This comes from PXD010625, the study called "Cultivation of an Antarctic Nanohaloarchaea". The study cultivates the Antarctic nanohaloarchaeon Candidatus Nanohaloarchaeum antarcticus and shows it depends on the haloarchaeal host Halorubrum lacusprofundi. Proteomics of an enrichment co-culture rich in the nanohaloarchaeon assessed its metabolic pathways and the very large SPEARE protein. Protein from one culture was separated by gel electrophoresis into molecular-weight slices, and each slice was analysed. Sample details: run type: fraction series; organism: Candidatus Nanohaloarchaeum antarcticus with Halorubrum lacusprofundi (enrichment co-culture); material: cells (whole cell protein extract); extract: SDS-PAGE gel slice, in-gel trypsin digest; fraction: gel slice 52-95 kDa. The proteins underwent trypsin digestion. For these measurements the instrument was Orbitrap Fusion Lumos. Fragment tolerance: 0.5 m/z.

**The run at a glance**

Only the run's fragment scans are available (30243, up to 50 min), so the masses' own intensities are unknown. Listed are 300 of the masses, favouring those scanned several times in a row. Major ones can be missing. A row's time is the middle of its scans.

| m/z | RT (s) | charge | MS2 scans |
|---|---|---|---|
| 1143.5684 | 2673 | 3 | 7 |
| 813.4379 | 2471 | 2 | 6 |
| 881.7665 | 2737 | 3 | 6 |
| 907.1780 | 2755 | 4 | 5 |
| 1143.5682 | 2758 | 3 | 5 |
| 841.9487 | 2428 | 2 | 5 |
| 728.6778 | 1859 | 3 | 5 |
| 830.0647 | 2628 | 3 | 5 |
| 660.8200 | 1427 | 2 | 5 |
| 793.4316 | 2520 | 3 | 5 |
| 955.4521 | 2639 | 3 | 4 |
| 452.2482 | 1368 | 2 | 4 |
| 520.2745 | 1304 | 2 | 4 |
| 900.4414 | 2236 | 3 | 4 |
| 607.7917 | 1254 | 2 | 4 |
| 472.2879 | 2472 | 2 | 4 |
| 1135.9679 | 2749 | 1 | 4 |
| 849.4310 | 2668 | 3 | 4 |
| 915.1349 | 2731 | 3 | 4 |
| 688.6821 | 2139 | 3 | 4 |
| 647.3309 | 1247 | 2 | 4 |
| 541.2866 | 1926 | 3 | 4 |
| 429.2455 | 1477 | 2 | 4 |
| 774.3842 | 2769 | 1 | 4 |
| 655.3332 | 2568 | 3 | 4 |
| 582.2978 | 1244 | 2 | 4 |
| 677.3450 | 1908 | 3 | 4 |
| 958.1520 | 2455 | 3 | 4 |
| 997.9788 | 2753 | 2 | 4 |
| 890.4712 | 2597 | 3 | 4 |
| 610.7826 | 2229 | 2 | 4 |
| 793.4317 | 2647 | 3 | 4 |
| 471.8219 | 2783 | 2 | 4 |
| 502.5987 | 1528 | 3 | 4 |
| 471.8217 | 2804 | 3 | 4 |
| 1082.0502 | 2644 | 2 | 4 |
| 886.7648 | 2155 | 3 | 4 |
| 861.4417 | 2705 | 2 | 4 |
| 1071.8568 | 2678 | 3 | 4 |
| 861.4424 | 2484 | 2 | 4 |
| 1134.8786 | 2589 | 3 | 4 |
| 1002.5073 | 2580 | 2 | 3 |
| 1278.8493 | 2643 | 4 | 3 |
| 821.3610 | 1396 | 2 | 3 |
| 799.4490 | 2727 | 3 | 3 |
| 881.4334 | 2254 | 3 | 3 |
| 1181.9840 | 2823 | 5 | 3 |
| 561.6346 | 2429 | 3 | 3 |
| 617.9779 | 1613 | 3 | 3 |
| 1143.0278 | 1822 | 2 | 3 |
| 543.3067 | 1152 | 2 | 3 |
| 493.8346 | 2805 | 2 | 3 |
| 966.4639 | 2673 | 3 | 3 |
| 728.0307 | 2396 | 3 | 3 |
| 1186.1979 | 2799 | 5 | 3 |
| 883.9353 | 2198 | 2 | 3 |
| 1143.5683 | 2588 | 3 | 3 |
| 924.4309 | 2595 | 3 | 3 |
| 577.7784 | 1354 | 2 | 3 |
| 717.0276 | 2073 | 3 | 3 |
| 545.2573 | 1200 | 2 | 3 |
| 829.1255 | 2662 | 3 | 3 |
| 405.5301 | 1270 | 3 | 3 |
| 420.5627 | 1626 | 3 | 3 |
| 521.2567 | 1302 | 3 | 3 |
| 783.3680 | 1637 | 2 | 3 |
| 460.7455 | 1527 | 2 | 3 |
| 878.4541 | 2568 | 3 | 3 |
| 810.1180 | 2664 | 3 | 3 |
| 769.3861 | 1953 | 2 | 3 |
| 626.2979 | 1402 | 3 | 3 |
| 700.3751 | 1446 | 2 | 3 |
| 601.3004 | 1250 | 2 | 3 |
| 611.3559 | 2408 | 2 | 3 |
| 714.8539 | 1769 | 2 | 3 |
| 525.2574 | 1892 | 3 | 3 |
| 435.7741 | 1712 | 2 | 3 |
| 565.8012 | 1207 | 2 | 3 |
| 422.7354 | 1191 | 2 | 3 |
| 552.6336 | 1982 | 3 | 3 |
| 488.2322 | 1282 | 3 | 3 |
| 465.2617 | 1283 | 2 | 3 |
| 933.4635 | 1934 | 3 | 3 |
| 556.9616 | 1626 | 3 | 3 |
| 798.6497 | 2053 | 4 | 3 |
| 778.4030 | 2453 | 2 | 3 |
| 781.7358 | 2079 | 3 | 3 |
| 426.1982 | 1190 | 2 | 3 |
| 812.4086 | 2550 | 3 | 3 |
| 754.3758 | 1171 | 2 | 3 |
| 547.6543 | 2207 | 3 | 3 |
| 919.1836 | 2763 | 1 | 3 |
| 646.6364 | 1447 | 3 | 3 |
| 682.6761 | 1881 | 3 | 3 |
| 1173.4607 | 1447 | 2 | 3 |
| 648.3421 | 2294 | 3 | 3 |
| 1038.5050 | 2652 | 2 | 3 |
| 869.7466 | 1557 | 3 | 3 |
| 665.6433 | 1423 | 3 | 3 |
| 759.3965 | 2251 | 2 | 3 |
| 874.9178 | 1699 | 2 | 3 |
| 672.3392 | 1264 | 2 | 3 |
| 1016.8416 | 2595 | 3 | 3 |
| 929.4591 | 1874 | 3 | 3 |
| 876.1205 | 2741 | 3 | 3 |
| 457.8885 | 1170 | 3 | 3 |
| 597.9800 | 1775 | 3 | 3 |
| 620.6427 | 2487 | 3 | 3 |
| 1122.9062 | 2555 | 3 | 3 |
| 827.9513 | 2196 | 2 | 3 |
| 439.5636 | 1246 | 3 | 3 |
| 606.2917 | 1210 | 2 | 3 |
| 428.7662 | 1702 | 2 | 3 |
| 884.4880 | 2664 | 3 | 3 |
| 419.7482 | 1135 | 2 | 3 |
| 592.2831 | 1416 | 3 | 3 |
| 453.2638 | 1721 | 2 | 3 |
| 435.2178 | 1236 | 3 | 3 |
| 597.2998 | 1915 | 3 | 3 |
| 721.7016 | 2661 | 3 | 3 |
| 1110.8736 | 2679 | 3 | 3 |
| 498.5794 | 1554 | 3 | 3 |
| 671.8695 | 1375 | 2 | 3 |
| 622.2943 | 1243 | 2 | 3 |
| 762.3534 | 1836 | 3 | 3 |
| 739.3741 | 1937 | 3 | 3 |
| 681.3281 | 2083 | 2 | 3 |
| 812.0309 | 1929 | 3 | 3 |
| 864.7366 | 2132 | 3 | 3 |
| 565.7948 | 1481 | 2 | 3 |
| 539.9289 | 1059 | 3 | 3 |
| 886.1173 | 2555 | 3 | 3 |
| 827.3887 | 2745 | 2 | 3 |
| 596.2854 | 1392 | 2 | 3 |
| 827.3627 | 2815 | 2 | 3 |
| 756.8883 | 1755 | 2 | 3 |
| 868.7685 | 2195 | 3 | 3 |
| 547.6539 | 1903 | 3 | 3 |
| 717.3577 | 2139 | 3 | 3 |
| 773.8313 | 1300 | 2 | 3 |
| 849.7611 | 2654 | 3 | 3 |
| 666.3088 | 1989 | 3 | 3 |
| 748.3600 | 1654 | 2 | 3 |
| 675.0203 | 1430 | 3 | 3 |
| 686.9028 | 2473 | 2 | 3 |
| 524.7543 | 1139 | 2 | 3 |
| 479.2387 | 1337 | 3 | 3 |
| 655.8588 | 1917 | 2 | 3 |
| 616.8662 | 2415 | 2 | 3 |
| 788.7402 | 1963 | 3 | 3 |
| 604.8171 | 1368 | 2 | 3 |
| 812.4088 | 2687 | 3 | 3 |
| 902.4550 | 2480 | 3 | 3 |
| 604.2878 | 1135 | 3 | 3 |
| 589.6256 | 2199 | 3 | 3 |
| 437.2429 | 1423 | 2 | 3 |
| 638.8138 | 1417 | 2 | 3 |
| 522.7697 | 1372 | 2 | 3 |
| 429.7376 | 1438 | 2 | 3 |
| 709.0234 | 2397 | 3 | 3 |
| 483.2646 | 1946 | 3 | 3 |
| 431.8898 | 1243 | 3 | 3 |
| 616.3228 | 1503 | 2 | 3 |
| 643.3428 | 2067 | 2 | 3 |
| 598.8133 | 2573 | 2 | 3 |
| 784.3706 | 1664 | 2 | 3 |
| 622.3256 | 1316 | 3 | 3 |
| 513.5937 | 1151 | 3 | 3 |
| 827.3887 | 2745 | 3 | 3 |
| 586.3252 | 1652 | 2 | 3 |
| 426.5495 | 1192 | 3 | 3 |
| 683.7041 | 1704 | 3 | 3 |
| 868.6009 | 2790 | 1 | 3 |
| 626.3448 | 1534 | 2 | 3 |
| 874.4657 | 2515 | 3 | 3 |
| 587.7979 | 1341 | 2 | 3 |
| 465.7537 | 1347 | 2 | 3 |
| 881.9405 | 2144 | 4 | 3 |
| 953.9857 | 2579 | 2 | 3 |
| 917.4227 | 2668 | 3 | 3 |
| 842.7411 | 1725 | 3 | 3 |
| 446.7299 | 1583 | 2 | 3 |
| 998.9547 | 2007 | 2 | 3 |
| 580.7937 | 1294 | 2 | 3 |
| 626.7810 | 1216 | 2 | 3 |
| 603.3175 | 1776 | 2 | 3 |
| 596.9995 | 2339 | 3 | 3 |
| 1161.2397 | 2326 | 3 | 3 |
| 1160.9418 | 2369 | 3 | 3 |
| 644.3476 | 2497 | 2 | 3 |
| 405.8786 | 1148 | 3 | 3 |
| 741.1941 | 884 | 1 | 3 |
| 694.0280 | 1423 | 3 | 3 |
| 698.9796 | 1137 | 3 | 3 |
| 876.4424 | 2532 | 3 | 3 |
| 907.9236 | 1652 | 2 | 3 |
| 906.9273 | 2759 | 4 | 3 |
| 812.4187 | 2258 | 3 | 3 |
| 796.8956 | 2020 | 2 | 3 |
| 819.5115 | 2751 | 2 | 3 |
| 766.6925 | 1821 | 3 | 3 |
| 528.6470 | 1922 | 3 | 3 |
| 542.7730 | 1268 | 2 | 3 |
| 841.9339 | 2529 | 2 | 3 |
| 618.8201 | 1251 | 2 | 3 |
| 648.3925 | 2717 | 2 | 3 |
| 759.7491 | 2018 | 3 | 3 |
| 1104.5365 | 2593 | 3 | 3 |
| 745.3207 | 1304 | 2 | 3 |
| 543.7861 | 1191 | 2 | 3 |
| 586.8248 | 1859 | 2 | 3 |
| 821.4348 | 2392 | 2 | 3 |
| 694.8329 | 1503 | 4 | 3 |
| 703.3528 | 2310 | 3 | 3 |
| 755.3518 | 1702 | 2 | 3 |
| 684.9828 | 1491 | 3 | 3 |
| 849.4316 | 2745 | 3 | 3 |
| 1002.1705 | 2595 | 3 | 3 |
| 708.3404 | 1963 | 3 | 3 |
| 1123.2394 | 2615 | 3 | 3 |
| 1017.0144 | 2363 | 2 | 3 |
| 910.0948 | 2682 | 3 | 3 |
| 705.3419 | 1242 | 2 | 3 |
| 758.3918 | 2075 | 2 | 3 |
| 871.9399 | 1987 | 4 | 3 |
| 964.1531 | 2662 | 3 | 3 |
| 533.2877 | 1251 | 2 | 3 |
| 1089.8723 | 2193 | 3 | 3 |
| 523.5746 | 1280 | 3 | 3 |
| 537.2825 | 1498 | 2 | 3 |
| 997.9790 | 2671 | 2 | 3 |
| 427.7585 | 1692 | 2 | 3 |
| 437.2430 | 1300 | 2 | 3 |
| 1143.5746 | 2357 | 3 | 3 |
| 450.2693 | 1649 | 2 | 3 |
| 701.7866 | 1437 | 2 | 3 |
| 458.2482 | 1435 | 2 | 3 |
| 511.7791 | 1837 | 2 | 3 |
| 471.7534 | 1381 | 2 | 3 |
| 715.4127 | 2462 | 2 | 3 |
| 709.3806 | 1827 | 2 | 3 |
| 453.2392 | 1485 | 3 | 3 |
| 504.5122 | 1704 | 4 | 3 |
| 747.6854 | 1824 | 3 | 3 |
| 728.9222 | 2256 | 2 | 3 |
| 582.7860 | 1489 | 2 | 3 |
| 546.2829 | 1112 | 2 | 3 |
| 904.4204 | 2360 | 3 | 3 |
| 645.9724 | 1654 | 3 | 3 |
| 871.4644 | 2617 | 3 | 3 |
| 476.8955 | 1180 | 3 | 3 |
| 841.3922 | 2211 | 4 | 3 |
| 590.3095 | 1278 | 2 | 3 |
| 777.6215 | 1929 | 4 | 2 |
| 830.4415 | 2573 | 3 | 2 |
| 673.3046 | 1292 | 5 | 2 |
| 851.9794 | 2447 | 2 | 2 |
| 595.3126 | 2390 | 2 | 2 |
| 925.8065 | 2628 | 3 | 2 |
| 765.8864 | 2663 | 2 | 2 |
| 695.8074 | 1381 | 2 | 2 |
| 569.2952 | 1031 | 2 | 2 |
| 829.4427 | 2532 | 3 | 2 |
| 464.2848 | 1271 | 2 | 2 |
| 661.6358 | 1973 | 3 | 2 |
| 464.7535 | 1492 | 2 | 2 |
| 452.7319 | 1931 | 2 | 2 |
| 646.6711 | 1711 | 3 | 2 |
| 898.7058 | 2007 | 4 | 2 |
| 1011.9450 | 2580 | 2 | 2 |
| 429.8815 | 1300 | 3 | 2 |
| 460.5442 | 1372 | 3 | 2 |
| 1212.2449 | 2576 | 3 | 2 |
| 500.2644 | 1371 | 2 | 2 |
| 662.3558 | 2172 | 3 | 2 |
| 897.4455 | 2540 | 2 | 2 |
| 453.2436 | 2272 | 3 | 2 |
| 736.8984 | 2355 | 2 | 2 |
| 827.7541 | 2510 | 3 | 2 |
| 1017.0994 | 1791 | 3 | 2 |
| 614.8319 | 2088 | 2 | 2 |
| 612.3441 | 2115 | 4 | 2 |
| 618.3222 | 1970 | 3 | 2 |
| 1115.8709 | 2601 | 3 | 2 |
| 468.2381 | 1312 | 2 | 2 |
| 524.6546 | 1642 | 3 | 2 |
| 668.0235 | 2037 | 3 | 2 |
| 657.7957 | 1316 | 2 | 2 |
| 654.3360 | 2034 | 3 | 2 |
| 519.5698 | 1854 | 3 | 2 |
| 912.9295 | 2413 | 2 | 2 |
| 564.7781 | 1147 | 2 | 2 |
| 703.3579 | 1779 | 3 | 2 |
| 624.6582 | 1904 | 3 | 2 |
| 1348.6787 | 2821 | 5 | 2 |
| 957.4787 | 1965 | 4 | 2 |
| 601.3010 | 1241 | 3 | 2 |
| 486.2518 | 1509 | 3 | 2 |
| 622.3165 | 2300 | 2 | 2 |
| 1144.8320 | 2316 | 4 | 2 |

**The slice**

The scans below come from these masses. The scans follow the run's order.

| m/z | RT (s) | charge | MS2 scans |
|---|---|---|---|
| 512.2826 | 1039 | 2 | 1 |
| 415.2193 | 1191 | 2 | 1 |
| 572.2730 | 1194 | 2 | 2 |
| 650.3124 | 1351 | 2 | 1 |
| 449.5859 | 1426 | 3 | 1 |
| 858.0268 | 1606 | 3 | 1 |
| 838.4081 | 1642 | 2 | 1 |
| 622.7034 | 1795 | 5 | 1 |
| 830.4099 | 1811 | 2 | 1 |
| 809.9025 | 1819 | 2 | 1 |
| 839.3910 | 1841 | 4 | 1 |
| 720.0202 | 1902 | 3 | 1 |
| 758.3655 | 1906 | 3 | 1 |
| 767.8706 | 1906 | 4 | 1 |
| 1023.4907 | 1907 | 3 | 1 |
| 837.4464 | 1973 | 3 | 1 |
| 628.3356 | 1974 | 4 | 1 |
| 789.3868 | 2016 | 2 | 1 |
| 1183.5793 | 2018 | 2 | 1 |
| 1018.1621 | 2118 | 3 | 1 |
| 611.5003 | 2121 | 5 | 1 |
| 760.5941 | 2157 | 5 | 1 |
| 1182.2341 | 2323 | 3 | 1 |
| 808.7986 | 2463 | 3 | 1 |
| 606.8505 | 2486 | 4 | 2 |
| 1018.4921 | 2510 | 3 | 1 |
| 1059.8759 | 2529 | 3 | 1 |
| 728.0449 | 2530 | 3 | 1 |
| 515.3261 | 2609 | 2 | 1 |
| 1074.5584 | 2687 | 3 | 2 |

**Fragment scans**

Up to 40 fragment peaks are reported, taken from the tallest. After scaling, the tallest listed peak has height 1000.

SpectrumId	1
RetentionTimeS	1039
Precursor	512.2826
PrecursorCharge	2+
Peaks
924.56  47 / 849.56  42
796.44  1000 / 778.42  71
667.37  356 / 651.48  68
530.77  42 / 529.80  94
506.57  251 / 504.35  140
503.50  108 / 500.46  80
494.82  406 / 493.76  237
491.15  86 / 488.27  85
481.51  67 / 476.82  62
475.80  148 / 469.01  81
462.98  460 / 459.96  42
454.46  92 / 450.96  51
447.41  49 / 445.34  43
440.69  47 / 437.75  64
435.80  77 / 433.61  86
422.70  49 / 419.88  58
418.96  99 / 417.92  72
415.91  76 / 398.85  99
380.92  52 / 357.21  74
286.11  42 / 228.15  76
Top candidate: VKEYGSGKR (high, 99%)
Peak assignments: 228.15 is b2, 286.11 is y2-NH3, 357.21 is b3, 398.85 is y7²⁺, 447.41 is y4, 462.98 is y8²⁺, 503.50 is precursor-H2O²⁺, 504.35 is y5, 667.37 is y6, 778.42 is y7-H2O, 796.44 is y7, 849.56 is b8, 924.56 is y8

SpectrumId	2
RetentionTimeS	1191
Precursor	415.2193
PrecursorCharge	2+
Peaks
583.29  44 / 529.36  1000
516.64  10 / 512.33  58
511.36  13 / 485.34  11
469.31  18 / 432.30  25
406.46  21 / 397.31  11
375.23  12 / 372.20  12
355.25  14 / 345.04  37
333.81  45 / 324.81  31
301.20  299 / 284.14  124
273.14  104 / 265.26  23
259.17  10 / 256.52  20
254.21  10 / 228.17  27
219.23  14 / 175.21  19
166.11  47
Top candidate: YHPGVTR (high, 99%)
Peak assignments: 175.21 is y1, 228.17 is b4²⁺, 265.26 is y5²⁺, 273.14 is a2, 284.14 is b2-NH3, 301.20 is b2, 324.81 is y6-H2O²⁺, 333.81 is y6²⁺, 406.46 is precursor-H2O²⁺, 432.30 is y4, 512.33 is y5-NH3, 529.36 is y5

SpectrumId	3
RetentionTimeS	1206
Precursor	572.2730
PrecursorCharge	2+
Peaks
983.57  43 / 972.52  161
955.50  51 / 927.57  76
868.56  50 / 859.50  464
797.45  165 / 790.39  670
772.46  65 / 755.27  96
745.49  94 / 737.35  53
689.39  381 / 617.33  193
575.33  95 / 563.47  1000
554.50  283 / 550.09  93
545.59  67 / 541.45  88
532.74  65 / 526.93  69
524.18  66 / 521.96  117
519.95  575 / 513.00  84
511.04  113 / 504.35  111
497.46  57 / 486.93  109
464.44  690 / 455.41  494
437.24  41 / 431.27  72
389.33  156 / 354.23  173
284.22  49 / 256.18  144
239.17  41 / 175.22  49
Top candidate: TDHTNADTLR (high, 99%)
Peak assignments: 175.22 is y1, 354.23 is b3, 389.33 is y3, 437.24 is b4-H2O, 455.41 is b4 or y8-H2O²⁺, 464.44 is y8²⁺, 504.35 is y4, 513.00 is y9-H2O²⁺, 521.96 is y9²⁺, 563.47 is precursor-H2O²⁺, 575.33 is y5, 689.39 is y6, 737.35 is b7-H2O, 755.27 is b7, 772.46 is y7-H2O, 790.39 is y7, 927.57 is y8

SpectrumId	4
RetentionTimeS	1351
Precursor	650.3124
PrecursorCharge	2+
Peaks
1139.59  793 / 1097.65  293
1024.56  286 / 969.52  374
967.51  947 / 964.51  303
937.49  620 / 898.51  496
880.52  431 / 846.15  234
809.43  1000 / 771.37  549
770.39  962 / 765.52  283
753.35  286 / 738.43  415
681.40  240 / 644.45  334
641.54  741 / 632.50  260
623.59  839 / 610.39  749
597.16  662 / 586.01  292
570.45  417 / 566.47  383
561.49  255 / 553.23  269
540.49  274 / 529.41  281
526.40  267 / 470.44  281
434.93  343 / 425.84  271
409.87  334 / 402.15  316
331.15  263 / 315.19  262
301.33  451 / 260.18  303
Top candidate: SDGAAKPSGPVGDAA (high, 99%)
Peak assignments: 260.18 is b3, 315.19 is y4-H2O, 331.15 is b4, 402.15 is b5, 425.84 is b10-H2O²⁺, 434.93 is b10²⁺, 529.41 is y6, 540.49 is y13-H2O²⁺, 570.45 is b13²⁺, 641.54 is precursor-H2O²⁺, 753.35 is b9-H2O, 770.39 is y9, 898.51 is y10, 967.51 is b11, 969.52 is y11, 1024.56 is b12, 1097.65 is y13, 1139.59 is b13

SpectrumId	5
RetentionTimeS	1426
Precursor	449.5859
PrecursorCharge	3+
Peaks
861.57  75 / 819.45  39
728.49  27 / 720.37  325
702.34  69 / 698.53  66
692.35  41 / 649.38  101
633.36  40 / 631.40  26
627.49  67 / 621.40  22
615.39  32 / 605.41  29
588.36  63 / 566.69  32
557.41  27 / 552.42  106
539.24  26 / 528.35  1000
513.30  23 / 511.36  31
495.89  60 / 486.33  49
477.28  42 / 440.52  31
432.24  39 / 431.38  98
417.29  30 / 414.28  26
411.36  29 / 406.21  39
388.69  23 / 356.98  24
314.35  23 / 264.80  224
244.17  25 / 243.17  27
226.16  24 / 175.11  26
Top candidate: DKLEYAVPQKR (high, 99%)
Peak assignments: 175.11 is y1, 226.16 is b2-H2O, 264.80 is y4²⁺, 314.35 is y5²⁺, 414.28 is y3-NH3, 431.38 is y3, 432.24 is y3+i, 486.33 is b4, 495.89 is y8²⁺, 511.36 is y4-NH3, 528.35 is y4, 552.42 is y9²⁺, 627.49 is y5, 631.40 is b5-H2O, 649.38 is b5, 698.53 is y6, 720.37 is b6, 819.45 is b7, 861.57 is y7

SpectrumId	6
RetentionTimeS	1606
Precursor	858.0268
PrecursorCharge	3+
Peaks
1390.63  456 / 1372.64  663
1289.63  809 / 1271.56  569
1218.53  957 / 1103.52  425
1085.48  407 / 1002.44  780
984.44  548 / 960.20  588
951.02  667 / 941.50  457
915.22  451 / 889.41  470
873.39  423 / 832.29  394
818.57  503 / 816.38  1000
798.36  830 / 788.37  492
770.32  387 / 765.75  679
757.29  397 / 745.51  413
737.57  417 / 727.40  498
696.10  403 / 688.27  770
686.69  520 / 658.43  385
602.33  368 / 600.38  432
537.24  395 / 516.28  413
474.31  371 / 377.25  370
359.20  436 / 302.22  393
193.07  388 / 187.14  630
Top candidate: TLDGEGDGAGETDATTGSTEAVAASDSS (fairly high, 90%)
Peak assignments: 187.14 is a2, 193.07 is y2, 302.22 is a3, 516.28 is b5, 537.24 is y6, 688.27 is b7, 696.10 is b15²⁺, 737.57 is b16-H2O²⁺, 798.36 is b9-H2O, 816.38 is b9, 818.57 is b18²⁺, 873.39 is b10, 984.44 is b11-H2O, 1002.44 is b11, 1085.48 is b12-H2O, 1103.52 is b12, 1218.53 is b13, 1289.63 is b14, 1390.63 is b15

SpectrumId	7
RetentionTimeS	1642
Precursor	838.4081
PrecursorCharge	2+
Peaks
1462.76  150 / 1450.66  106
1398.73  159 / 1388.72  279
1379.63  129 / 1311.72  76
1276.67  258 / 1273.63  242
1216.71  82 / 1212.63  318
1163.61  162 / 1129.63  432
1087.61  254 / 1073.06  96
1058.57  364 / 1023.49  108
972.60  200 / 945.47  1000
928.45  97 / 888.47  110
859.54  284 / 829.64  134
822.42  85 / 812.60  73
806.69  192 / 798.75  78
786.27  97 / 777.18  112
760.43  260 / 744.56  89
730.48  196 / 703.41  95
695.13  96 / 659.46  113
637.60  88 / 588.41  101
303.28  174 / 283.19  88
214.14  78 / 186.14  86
Top candidate: NVSVM(ox)AIGQGGENEVR (high, 99%)
Peak assignments: 186.14 is a2, 214.14 is b2, 283.19 is b3-H2O, 703.41 is y6, 760.43 is y7, 829.64 is precursor-H2O²⁺, 888.47 is y8, 928.45 is y9-NH3, 945.47 is y9, 1058.57 is y10, 1129.63 is y11, 1273.63 is b13, 1276.67 is y12, 1462.76 is y14

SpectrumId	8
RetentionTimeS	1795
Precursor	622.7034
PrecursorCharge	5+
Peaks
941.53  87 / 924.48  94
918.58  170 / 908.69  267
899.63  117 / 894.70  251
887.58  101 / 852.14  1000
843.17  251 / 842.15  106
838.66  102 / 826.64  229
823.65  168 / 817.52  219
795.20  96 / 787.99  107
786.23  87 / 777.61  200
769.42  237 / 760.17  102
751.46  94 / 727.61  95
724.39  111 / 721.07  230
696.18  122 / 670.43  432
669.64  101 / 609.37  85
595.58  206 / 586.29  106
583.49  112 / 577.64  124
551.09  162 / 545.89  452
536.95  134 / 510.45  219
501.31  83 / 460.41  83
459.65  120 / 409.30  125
Top candidate: KHVEDTLTSM(cam)EDYSGGIVATTFSSHIAR (very low, 10%); alternatively KHVEDTLTSMED(cam)YSGGIVATTFSSHIAR (very low, 10%); alternatively KHVEDTLTSME(cam)DYSGGIVATTFSSHIAR (very low, 5%); alternatively (cam)-KHVEDTLTSMEDYSGGIVATTFSSHIAR (very low, 5%)
The site of the modification is ambiguous.
Peak assignments (best match): 409.30 is y7²⁺, 545.89 is y10²⁺, 583.49 is y5, 595.58 is y11²⁺, 609.37 is b5, 670.43 is y6, 817.52 is y7, 918.58 is y8, 924.48 is b8

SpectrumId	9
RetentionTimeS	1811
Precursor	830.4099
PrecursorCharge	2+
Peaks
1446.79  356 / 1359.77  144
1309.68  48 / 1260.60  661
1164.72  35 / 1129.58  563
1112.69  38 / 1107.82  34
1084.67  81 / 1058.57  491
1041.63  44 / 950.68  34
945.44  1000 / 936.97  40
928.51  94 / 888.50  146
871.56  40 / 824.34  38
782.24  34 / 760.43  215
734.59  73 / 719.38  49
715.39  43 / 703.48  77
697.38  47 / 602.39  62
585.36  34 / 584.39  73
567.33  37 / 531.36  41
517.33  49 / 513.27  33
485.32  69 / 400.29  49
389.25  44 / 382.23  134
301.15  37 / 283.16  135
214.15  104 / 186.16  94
Relative to scan 7, this peptide measures about 16.00 Da lighter. Recurring here: scan 7's b2, y6, y7, y8, y9, y10 and y11. Moved by the same mass: that scan's y12 to 1260.60, y14 to 1446.79.
Top candidate: NVSVMAIGQGGENEVR (high, 99%)
Peak assignments: 186.16 is a2, 214.15 is b2, 283.16 is b3-H2O, 301.15 is b3, 382.23 is b4-H2O, 400.29 is b4, 513.27 is b5-H2O, 517.33 is y4, 531.36 is b5, 584.39 is b6-H2O, 602.39 is b6, 697.38 is b7-H2O, 703.48 is y6, 715.39 is b7, 760.43 is y7, 871.56 is y8-NH3, 888.50 is y8, 928.51 is y9-NH3, 945.44 is y9, 1041.63 is y10-NH3, 1058.57 is y10, 1112.69 is y11-NH3, 1129.58 is y11, 1260.60 is y12, 1359.77 is y13, 1446.79 is y14

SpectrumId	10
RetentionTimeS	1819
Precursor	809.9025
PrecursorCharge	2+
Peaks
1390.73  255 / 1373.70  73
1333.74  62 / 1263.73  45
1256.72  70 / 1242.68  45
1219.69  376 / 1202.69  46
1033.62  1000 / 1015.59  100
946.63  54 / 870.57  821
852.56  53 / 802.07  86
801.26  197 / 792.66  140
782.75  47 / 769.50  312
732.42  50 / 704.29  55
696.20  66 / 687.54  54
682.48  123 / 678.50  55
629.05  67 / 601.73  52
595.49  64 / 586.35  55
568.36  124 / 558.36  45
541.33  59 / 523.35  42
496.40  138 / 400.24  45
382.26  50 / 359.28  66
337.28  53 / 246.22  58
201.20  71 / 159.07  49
Top candidate: EVGNWYTSSVHIAR (high, 99%)
Peak assignments: 159.07 is W immonium, 201.20 is a2, 246.22 is y2, 359.28 is y3, 382.26 is b4-H2O, 400.24 is b4, 496.40 is y4, 558.36 is a5, 568.36 is b5-H2O, 586.35 is b5, 595.49 is y5, 682.48 is y6, 696.20 is y12²⁺, 732.42 is b6-NH3, 769.50 is y7, 801.26 is precursor-H2O²⁺, 852.56 is y8-H2O, 870.57 is y8, 1015.59 is y9-H2O, 1033.62 is y9, 1202.69 is y10-NH3, 1219.69 is y10, 1242.68 is b11-H2O, 1333.74 is y11, 1390.73 is y12

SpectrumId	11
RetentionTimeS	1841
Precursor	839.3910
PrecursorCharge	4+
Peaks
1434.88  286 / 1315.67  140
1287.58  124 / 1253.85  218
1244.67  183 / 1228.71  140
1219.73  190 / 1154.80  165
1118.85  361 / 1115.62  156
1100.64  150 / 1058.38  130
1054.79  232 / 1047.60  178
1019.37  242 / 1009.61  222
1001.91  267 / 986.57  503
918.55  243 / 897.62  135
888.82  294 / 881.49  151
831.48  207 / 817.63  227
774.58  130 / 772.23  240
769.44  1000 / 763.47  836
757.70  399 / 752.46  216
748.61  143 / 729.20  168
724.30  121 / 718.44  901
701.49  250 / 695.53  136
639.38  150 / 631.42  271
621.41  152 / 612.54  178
Top candidate: DHAESVIEQYDVRPPNADAEAESLSGGNQQK (fairly high, 90%)
Peak assignments: 621.41 is b6-H2O, 631.42 is y6, 639.38 is b6, 718.44 is y7, 752.46 is b7, 772.23 is b13²⁺, 831.48 is y8, 881.49 is b8, 918.55 is y9, 1009.61 is b9, 1019.37 is b18²⁺, 1047.60 is y10, 1054.79 is b19²⁺, 1100.64 is y11-H2O, 1118.85 is b20²⁺ or y11, 1154.80 is b21²⁺, 1228.71 is y23-H2O²⁺, 1253.85 is b23-H2O²⁺, 1287.58 is b11

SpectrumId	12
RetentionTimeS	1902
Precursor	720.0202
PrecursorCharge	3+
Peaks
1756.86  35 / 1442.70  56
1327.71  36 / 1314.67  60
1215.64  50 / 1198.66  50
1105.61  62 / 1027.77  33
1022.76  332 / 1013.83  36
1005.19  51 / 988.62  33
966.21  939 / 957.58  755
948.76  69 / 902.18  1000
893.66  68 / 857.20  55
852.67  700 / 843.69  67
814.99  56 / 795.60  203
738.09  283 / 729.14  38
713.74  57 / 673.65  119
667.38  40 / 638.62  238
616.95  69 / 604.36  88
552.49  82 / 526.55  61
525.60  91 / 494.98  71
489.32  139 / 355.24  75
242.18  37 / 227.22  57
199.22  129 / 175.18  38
Top candidate: ILQVNDELEDRLDDAQDR as its M+1 isotope (high, 99%)
Peak assignments: 175.18 is y1, 199.22 is a2, 227.22 is b2, 355.24 is b3, 489.32 is y4, 494.98 is y8²⁺, 552.49 is y9²⁺, 604.36 is y5, 616.95 is y10²⁺, 638.62 is y16-H2O³⁺, 673.65 is y11²⁺, 713.74 is precursor-H2O³⁺, 729.14 is y12-H2O²⁺, 738.09 is y12²⁺, 795.60 is y13²⁺, 852.67 is y14²⁺, 902.18 is y15²⁺, 966.21 is y16²⁺, 988.62 is y8, 1022.76 is y17²⁺, 1215.64 is y10-NH3, 1327.71 is y11-H2O

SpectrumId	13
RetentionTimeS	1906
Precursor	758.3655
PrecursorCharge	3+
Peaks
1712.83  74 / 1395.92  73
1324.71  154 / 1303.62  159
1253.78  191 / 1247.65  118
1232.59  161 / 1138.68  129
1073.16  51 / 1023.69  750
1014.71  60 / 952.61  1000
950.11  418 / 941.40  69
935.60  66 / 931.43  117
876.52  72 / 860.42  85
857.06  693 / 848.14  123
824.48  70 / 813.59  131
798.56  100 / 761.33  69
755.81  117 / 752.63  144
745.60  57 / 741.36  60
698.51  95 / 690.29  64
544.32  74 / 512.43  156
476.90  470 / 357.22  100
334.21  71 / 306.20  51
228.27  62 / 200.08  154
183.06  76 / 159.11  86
Top candidate: QVFWSDDAADDAPGGVERPLK (high, 99%)
Peak assignments: 159.11 is W immonium, 200.08 is a2, 228.27 is b2, 357.22 is y3 or b3-H2O, 476.90 is y9²⁺, 512.43 is y10²⁺, 544.32 is b4-NH3, 698.51 is y14²⁺, 741.36 is y6, 752.63 is precursor-H2O³⁺, 755.81 is y15²⁺, 798.56 is y7, 813.59 is y16²⁺, 848.14 is y17-H2O²⁺, 857.06 is y17²⁺, 860.42 is b7-H2O, 931.43 is b8-H2O, 935.60 is y9-NH3, 950.11 is y18²⁺, 952.61 is y9, 1014.71 is y19-H2O²⁺, 1023.69 is y10 or y19²⁺, 1073.16 is y20²⁺, 1138.68 is y11, 1232.59 is b11-H2O, 1253.78 is y12, 1303.62 is b12-H2O, 1324.71 is y13, 1395.92 is y14, 1712.83 is y17

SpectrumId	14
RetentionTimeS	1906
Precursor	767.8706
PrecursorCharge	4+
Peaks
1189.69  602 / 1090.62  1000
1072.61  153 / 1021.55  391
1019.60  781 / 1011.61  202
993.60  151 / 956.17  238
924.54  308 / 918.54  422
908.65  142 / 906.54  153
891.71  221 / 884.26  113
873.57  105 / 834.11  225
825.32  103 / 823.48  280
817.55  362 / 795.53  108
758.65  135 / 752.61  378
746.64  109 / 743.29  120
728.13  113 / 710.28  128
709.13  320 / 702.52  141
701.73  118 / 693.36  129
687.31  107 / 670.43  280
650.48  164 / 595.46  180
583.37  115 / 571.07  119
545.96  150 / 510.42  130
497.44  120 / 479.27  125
Top candidate: KHVEDTLTSM(ox)EDYSGGIVATTFSSHIAR (high, 99%)
Peak assignments: 510.42 is y9²⁺, 545.96 is y10²⁺ or b14-H2O³⁺, 583.37 is y5, 595.46 is y11²⁺, 670.43 is y6, 693.36 is b6-NH3, 709.13 is y14²⁺, 752.61 is y15²⁺, 795.53 is a7, 817.55 is y7, 823.48 is b7, 834.11 is y16²⁺, 884.26 is b16²⁺, 891.71 is y17²⁺, 906.54 is b8-H2O, 918.54 is y8, 924.54 is b8, 956.17 is y18²⁺, 993.60 is b9-H2O, 1011.61 is b9, 1019.60 is y9, 1072.61 is y10-H2O, 1090.62 is y10, 1189.69 is y11

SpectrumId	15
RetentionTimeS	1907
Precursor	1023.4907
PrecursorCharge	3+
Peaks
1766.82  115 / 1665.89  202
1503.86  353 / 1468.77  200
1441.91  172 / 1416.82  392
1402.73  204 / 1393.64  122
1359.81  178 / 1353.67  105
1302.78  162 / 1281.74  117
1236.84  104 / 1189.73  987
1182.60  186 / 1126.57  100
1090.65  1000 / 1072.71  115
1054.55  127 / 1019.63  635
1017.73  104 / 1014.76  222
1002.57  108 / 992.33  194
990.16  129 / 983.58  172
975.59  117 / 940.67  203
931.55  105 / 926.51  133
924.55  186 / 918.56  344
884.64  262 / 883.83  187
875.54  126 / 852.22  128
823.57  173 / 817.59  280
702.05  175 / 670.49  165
The same neutral mass as scan 14, in a different charge state and at about the same time. Shared peaks include that scan's b8, b16²⁺, y6, y7, y8, y9, y10 and y11.
Top candidate: KHVEDTLTSM(ox)EDYSGGIVATTFSSHIAR (fairly high, 90%)
Peak assignments: 670.49 is y6, 702.05 is b12²⁺, 817.59 is y7, 823.57 is b7, 883.83 is b16²⁺, 918.56 is y8, 924.55 is b8, 931.55 is b17-H2O²⁺, 940.67 is b17²⁺, 983.58 is a9, 990.16 is b18²⁺, 1002.57 is y9-NH3, 1017.73 is precursor-H2O³⁺, 1019.63 is y9, 1090.65 is y10, 1126.57 is b21²⁺, 1189.73 is y11, 1302.78 is y12, 1359.81 is y13, 1402.73 is b12, 1416.82 is y14, 1503.86 is y15, 1766.82 is b16

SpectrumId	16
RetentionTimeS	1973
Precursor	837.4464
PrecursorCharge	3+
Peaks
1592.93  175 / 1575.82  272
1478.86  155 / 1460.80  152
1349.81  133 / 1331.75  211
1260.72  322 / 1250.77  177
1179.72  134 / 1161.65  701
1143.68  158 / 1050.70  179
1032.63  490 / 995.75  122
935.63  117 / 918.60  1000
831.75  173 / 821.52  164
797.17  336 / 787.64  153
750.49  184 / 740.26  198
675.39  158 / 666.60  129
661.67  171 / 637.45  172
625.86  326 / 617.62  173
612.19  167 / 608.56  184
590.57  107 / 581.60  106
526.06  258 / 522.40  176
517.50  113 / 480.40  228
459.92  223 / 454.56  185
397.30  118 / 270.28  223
Top candidate: RIPLKNNVDEAVENPALDFVEK (high, 99%)
Peak assignments: 270.28 is b2, 459.92 is y8²⁺, 480.40 is b4, 522.40 is y4, 526.06 is b9²⁺, 581.60 is y10²⁺ or b10-H2O²⁺, 590.57 is b10²⁺ or b5-H2O, 608.56 is b5, 625.86 is b11²⁺, 637.45 is y5, 666.60 is y12²⁺ or b12-H2O²⁺, 675.39 is b12²⁺, 740.26 is b13²⁺, 750.49 is y6, 797.17 is b14²⁺, 821.52 is y7, 831.75 is precursor-H2O³⁺, 918.60 is y8, 935.63 is b8, 1032.63 is y9, 1050.70 is b9, 1143.68 is y10-H2O, 1161.65 is y10, 1179.72 is b10, 1250.77 is b11, 1260.72 is y11, 1331.75 is y12, 1349.81 is b12, 1460.80 is y13, 1478.86 is b13, 1575.82 is y14, 1592.93 is b14

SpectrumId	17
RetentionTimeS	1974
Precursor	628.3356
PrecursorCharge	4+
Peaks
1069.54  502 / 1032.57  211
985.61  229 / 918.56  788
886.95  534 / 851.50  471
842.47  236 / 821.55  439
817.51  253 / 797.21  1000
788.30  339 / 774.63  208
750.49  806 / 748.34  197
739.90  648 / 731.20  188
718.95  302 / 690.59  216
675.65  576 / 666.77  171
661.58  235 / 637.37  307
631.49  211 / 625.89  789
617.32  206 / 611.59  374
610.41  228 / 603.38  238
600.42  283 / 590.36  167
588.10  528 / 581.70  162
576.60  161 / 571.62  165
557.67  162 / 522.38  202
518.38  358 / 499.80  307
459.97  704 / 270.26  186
The same neutral mass as scan 16, at another charge and at about the same time. The peaks in common include that scan's b14²⁺, y4, y5, y6, y7, y8, y8²⁺ and y9.
Top candidate: RIPLKNNVDEAVENPALDFVEK (high, 99%)
Peak assignments: 270.26 is b2, 459.97 is y8²⁺, 522.38 is y4, 588.10 is b16³⁺, 590.36 is b10²⁺ or b5-H2O, 625.89 is b11²⁺, 637.37 is y5, 666.77 is y12²⁺ or b12-H2O²⁺, 675.65 is b12²⁺, 731.20 is y13²⁺ or b13-H2O²⁺, 739.90 is b13²⁺, 750.49 is y6, 797.21 is b14²⁺, 821.55 is y7, 918.56 is y8, 1032.57 is y9

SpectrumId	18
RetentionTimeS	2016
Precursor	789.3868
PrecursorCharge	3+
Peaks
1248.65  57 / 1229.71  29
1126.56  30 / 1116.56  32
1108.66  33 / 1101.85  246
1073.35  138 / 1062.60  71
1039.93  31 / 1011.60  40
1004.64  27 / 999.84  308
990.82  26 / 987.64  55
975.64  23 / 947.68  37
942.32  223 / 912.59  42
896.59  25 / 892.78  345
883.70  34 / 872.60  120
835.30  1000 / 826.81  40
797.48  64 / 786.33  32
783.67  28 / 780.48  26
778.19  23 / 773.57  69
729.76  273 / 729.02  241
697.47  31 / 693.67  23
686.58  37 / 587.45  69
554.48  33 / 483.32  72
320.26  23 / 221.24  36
Top candidate: YGFDVDPDARIEDVSVGVQQR as its M+1 isotope (high, 99%)
Peak assignments: 221.24 is b2, 483.32 is b4, 587.45 is y5, 686.58 is y6, 693.67 is y12²⁺, 697.47 is b6, 729.02 is y13²⁺, 773.57 is y7, 835.30 is y15²⁺, 872.60 is y8, 883.70 is y16-H2O²⁺, 892.78 is y16²⁺, 942.32 is y17²⁺, 987.64 is y9, 999.84 is y18²⁺, 1073.35 is y19²⁺, 1101.85 is y20²⁺, 1116.56 is y10, 1229.71 is y11

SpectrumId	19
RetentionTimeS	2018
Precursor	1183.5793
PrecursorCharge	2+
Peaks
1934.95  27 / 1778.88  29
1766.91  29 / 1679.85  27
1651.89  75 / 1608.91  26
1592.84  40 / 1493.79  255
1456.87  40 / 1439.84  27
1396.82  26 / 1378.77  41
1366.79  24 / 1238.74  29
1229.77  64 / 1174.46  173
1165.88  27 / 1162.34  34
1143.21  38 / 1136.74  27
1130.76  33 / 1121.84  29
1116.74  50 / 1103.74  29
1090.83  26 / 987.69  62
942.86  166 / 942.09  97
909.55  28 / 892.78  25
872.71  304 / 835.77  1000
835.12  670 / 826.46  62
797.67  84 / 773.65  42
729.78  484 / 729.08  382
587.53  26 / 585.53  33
Top candidate: YGFDVDPDARIEDVSVGVQQR as its M+1 isotope (high, 99%)
Peak assignments: 587.53 is y5, 729.08 is y13²⁺, 773.65 is y7, 835.12 is y15²⁺, 872.71 is y8, 892.78 is y16²⁺, 909.55 is b8, 942.09 is y17²⁺, 987.69 is y9, 1116.74 is y10, 1136.74 is b10, 1174.46 is precursor-H2O²⁺, 1229.77 is y11, 1378.77 is b12, 1439.84 is y13-NH3, 1456.87 is y13, 1493.79 is b13, 1592.84 is b14, 1679.85 is b15, 1766.91 is y16-NH3, 1778.88 is b16, 1934.95 is b18

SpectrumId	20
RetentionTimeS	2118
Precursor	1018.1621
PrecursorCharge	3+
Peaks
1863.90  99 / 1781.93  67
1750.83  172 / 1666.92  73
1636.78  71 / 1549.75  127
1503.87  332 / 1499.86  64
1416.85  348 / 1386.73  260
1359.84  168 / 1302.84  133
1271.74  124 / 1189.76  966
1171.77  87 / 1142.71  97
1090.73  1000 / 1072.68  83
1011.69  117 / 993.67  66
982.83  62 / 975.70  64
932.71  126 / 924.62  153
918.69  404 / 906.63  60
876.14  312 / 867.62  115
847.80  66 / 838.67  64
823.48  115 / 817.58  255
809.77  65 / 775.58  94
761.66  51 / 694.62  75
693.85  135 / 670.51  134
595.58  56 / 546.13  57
Relative to scan 15, this peptide measures about 15.99 Da lighter. Recurring here: that scan's y7, y8, y10, y11, y12, y13, y14 and y15. Shifted by that mass, divided by the ion's charge: that scan's b12 to 1386.73, b12²⁺ to 693.85, b16 to 1750.83, b16²⁺ to 876.14, b17²⁺ to 932.71.
Top candidate: KHVEDTLTSMEDYSGGIVATTFSSHIAR (high, 99%)
Peak assignments: 546.13 is y10²⁺, 595.58 is y11²⁺, 670.51 is y6, 693.85 is b12²⁺, 775.58 is b13²⁺, 817.58 is y7, 823.48 is b7, 838.67 is b15-H2O²⁺, 876.14 is b16²⁺, 906.63 is b8-H2O, 918.69 is y8, 924.62 is b8, 932.71 is b17²⁺, 975.70 is y27³⁺, 993.67 is b9-H2O, 1011.69 is b9, 1072.68 is y10-H2O, 1090.73 is y10, 1142.71 is b10, 1171.77 is y11-H2O, 1189.76 is y11, 1271.74 is b11, 1302.84 is y12, 1359.84 is y13, 1386.73 is b12, 1416.85 is y14, 1503.87 is y15, 1549.75 is b13, 1636.78 is b14, 1666.92 is y16, 1750.83 is b16, 1781.93 is y17, 1863.90 is b17

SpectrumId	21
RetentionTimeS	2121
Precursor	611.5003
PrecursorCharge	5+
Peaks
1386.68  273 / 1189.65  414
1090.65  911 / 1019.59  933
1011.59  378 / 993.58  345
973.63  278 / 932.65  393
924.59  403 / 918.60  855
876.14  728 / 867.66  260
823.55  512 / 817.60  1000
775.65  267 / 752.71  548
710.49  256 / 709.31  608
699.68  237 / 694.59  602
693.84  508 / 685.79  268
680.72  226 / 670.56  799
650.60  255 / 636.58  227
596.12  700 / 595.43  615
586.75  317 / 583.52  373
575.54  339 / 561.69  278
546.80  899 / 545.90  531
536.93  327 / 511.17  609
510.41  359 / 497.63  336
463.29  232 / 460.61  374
Top candidate: KHVEDTLTSMEDYSGGIVATTFSSHIAR as its M+1 isotope (high, 99%)
Peak assignments: 510.41 is y9²⁺, 545.90 is y10²⁺, 583.52 is y5, 636.58 is b11²⁺, 670.56 is y6, 680.72 is y13²⁺, 693.84 is b12²⁺, 709.31 is y14²⁺, 752.71 is y15²⁺, 775.65 is b13²⁺, 817.60 is y7, 823.55 is b7, 876.14 is b16²⁺, 918.60 is y8, 924.59 is b8, 932.65 is b17²⁺, 993.58 is b9-H2O, 1011.59 is b9, 1019.59 is y9, 1090.65 is y10, 1189.65 is y11, 1386.68 is b12

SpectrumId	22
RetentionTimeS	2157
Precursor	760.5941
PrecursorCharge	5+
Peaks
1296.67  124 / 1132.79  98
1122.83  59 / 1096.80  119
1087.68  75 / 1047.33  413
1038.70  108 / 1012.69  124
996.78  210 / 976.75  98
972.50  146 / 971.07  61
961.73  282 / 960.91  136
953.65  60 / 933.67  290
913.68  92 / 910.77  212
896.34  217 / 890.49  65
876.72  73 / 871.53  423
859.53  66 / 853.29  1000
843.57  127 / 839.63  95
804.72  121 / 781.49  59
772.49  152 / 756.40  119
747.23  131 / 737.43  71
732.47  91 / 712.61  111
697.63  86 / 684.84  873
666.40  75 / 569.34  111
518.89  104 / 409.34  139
Top candidate: LPREEFVPAAGQGAIAVTATDPDVIEDVRSAVDHPR (fairly high, 90%)
Peak assignments: 409.34 is y3, 518.89 is y9²⁺, 697.63 is y12²⁺, 712.61 is b14²⁺, 747.23 is y13²⁺, 772.49 is b6, 781.49 is y7, 804.72 is b16²⁺ or y14²⁺, 843.57 is a7, 853.29 is y15²⁺, 871.53 is b7, 910.77 is y16²⁺, 971.07 is y29-H2O³⁺, 996.78 is y18²⁺, 1047.33 is y19²⁺, 1096.80 is y20²⁺ or b22²⁺

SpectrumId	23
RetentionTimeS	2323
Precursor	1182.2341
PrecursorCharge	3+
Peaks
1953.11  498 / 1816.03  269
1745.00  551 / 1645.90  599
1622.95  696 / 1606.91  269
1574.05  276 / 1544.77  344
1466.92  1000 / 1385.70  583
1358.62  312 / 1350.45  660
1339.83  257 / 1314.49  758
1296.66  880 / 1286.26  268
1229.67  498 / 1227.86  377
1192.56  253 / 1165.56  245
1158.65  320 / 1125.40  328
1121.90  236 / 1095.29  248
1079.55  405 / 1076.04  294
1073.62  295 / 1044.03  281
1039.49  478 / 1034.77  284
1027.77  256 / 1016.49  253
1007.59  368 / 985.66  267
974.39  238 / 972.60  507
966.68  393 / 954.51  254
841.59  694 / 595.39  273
Top candidate: TSLPDVYAAGDC(cam)ATAVHAVTGEEAWMPLGLTANR (fairly high, 90%)
Peak assignments: 595.39 is b6-H2O, 841.59 is y8, 954.51 is y9-H2O, 972.60 is y9, 1076.04 is y31-H2O³⁺, 1158.65 is y10, 1229.67 is y11, 1314.49 is y25²⁺, 1358.62 is y12, 1466.92 is y28²⁺, 1544.77 is y14, 1574.05 is y30²⁺, 1645.90 is y15, 1745.00 is y16, 1816.03 is y17, 1953.11 is y18

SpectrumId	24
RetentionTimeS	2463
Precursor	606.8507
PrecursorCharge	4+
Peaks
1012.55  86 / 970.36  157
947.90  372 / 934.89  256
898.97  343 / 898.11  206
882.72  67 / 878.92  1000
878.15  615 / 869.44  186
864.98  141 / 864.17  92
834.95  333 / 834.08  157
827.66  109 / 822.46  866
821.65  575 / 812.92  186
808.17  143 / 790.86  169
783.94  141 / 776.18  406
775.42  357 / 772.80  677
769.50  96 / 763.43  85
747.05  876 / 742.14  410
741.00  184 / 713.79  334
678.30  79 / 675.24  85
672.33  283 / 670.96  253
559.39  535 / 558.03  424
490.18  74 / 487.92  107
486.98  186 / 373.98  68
Top candidate: TSVDKVQSVVDRLDVLIALTPR (high, 99%)
Peak assignments: 741.00 is y13²⁺, 775.42 is y21³⁺, 790.86 is y14²⁺, 821.65 is b15²⁺, 834.08 is y15²⁺, 878.15 is b16²⁺, 882.72 is y8, 898.11 is y16²⁺, 934.89 is b17²⁺, 947.90 is y17²⁺, 970.36 is b18²⁺

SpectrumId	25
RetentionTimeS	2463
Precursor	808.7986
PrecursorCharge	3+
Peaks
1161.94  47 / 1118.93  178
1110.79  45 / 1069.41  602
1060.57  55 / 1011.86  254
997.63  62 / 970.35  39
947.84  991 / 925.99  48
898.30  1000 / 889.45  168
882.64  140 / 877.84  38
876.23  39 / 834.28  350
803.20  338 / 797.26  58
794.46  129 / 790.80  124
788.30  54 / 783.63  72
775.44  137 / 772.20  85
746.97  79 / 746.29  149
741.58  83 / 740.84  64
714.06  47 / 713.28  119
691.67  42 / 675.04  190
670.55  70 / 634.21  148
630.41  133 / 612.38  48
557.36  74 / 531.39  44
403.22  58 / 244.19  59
Same neutral mass as scan 24, at another charge and at about the same time. The peaks in common include that scan's b18²⁺, y8, y14²⁺, y15²⁺, y16²⁺, y17²⁺ and y21³⁺.
Top candidate: TSVDKVQSVVDRLDVLIALTPR (high, 99%)
Peak assignments: 403.22 is b4, 531.39 is b5, 557.36 is y5, 612.38 is b6-H2O, 630.41 is b6, 634.21 is y11²⁺, 670.55 is y6, 675.04 is y18³⁺, 691.67 is y12²⁺, 713.28 is y19³⁺, 746.29 is y20³⁺, 772.20 is b14²⁺, 775.44 is y21³⁺, 783.63 is y7, 790.80 is y14²⁺, 803.20 is precursor-H2O³⁺, 834.28 is y15²⁺, 882.64 is y8, 898.30 is y16²⁺, 947.84 is y17²⁺, 970.35 is b18²⁺, 997.63 is y9, 1011.86 is y18²⁺, 1069.41 is y19²⁺, 1110.79 is y10, 1118.93 is y20²⁺

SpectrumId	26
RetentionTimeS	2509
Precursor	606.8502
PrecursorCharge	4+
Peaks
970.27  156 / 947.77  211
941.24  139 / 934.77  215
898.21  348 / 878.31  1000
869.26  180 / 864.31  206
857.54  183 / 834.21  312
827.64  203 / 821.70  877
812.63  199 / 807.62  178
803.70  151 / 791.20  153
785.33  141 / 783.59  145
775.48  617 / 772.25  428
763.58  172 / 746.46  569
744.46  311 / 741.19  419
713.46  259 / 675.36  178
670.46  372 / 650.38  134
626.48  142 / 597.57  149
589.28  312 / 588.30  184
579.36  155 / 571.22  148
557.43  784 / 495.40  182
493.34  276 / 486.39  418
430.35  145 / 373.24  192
The same precursor as scan 24. Shared peaks include that scan's b16²⁺, b17²⁺, b18²⁺, y13²⁺, y15²⁺, y16²⁺, y17²⁺ and y21³⁺.
Top candidate: TSVDKVQSVVDRLDVLIALTPR (high, 99%)
Peak assignments: 373.24 is y3, 486.39 is y4, 557.43 is y5, 670.46 is y6, 713.46 is y19³⁺, 741.19 is y13²⁺, 746.46 is y20³⁺, 772.25 is b14²⁺, 775.48 is y21³⁺, 783.59 is y7, 812.63 is b15-H2O²⁺, 821.70 is b15²⁺, 834.21 is y15²⁺, 869.26 is b16-H2O²⁺, 878.31 is b16²⁺, 898.21 is y16²⁺, 934.77 is b17²⁺, 947.77 is y17²⁺, 970.27 is b18²⁺

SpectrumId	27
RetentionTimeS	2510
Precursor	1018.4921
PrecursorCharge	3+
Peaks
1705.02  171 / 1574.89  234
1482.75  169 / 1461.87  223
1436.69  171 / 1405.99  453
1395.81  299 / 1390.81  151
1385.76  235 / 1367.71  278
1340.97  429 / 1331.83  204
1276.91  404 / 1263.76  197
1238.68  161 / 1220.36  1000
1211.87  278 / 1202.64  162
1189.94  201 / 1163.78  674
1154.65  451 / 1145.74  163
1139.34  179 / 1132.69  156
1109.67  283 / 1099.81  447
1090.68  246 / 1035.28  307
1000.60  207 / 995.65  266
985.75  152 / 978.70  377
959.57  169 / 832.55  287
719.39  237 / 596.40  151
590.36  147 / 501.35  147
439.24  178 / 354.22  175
Top candidate: no reliable match

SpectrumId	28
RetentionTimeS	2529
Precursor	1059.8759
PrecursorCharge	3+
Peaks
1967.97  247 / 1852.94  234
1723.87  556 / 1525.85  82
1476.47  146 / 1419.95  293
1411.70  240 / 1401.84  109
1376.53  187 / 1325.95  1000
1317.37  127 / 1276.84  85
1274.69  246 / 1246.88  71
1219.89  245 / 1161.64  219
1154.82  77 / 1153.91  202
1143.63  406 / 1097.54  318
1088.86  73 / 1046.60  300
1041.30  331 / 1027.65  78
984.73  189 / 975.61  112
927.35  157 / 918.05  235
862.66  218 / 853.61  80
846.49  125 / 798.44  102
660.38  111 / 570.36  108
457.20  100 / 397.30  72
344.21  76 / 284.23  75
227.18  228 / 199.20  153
Top candidate: LLLSTPDMLLLDEPTNHLDAESVGWLER (high, 99%)
Peak assignments: 199.20 is a2, 227.18 is b2, 660.38 is y5, 846.49 is y7, 853.61 is y15-H2O²⁺ or b8-H2O, 862.66 is y15²⁺, 918.05 is y24³⁺ or y16-H2O²⁺, 927.35 is y16²⁺, 975.61 is y8, 1041.30 is y18²⁺, 1046.60 is y9, 1088.86 is y19-H2O²⁺, 1097.54 is y19²⁺ or b10, 1143.63 is y10-H2O, 1153.91 is y20²⁺, 1161.64 is y10, 1219.89 is y21²⁺, 1274.69 is y11, 1325.95 is y23²⁺, 1376.53 is y24²⁺, 1411.70 is y12, 1419.95 is y25²⁺, 1476.47 is y26²⁺, 1525.85 is y13, 1723.87 is y15, 1852.94 is y16, 1967.97 is y17

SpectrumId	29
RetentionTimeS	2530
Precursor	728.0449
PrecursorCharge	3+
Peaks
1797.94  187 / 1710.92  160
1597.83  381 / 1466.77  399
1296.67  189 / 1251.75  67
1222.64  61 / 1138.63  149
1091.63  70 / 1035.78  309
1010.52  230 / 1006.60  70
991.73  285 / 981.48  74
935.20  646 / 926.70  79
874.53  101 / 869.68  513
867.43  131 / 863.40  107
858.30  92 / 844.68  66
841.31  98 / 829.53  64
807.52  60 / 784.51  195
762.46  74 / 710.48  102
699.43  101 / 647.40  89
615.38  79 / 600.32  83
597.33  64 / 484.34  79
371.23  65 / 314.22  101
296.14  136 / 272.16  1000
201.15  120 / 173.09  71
Top candidate: ISIMGISNDLKFTDFLDPR (high, 99%)
Peak assignments: 173.09 is a2, 201.15 is b2, 272.16 is y2, 296.14 is b3-H2O, 314.22 is b3, 484.34 is b5-H2O, 597.33 is b6-H2O, 615.38 is b6, 647.40 is y5, 762.46 is y6, 784.51 is y13²⁺, 841.31 is y14²⁺, 863.40 is y7, 869.68 is y15²⁺, 935.20 is y16²⁺, 991.73 is y17²⁺, 1010.52 is y8, 1138.63 is y9, 1251.75 is y10

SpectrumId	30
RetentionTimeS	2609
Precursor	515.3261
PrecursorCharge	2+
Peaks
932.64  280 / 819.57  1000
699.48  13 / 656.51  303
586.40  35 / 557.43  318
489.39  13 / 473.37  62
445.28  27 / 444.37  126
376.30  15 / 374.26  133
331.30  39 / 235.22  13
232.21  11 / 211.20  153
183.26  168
Top candidate: PLYVLIVGR (high, 99%)
Peak assignments: 183.26 is a2, 211.20 is b2, 232.21 is y2, 331.30 is y3, 374.26 is b3, 444.37 is y4, 445.28 is y4+i, 473.37 is b4, 557.43 is y5, 586.40 is b5, 656.51 is y6, 699.48 is b6, 819.57 is y7, 932.64 is y8

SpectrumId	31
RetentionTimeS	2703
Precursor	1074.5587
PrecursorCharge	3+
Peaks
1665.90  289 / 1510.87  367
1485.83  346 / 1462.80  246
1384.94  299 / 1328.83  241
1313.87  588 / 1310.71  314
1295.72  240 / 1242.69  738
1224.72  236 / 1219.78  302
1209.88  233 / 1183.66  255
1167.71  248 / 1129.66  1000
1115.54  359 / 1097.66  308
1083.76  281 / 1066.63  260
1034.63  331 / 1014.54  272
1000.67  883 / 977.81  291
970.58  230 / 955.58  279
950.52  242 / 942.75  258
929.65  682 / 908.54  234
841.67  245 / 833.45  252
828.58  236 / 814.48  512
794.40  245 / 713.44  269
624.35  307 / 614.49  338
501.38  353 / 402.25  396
Top candidate: ALATVSVGDAETPVYFSEAALEADTVLVINR (fairly high, 90%)
Peak assignments: 402.25 is y3, 501.38 is y4, 614.49 is y5, 624.35 is b7-H2O, 713.44 is y6, 814.48 is y7 or b9, 929.65 is y8, 1000.67 is y9, 1014.54 is b11, 1097.66 is b12-H2O, 1115.54 is b12, 1129.66 is y10, 1224.72 is y11-H2O, 1242.69 is y11, 1295.72 is y12-H2O or b26-H2O²⁺, 1313.87 is y12, 1384.94 is y13

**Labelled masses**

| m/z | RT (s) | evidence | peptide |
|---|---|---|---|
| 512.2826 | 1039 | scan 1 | VKEYGSGKR |
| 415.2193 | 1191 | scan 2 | YHPGVTR |
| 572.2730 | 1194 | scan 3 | TDHTNADTLR |
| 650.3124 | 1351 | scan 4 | SDGAAKPSGPVGDAA |
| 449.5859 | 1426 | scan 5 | DKLEYAVPQKR |
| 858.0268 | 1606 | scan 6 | TLDGEGDGAGETDATTGSTEAVAASDSS |
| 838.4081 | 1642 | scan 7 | NVSVM(ox)AIGQGGENEVR |
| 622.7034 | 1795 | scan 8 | KHVEDTLTSM(cam)EDYSGGIVATTFSSHIAR (only a guess) |
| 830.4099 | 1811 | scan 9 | NVSVMAIGQGGENEVR |
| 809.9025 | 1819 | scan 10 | EVGNWYTSSVHIAR |
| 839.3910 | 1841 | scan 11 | DHAESVIEQYDVRPPNADAEAESLSGGNQQK |
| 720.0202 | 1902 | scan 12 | ILQVNDELEDRLDDAQDR as its M+1 isotope |
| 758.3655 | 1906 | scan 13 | QVFWSDDAADDAPGGVERPLK |
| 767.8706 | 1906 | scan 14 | KHVEDTLTSM(ox)EDYSGGIVATTFSSHIAR |
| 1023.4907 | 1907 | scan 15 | KHVEDTLTSM(ox)EDYSGGIVATTFSSHIAR |
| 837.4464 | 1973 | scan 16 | RIPLKNNVDEAVENPALDFVEK |
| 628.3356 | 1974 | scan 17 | RIPLKNNVDEAVENPALDFVEK |
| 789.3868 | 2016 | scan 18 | YGFDVDPDARIEDVSVGVQQR as its M+1 isotope |
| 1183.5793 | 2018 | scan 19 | YGFDVDPDARIEDVSVGVQQR as its M+1 isotope |
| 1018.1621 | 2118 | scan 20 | KHVEDTLTSMEDYSGGIVATTFSSHIAR |
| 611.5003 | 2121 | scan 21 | KHVEDTLTSMEDYSGGIVATTFSSHIAR as its M+1 isotope |
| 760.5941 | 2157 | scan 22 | LPREEFVPAAGQGAIAVTATDPDVIEDVRSAVDHPR |
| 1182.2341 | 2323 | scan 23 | TSLPDVYAAGDC(cam)ATAVHAVTGEEAWMPLGLTANR |
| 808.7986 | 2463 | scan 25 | TSVDKVQSVVDRLDVLIALTPR |
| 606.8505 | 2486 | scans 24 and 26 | TSVDKVQSVVDRLDVLIALTPR |
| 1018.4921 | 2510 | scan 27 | unknown |
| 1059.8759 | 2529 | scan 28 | LLLSTPDMLLLDEPTNHLDAESVGWLER |
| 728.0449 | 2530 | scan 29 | ISIMGISNDLKFTDFLDPR |
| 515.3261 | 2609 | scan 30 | PLYVLIVGR |
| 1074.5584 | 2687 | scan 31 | ALATVSVGDAETPVYFSEAALEADTVLVINR |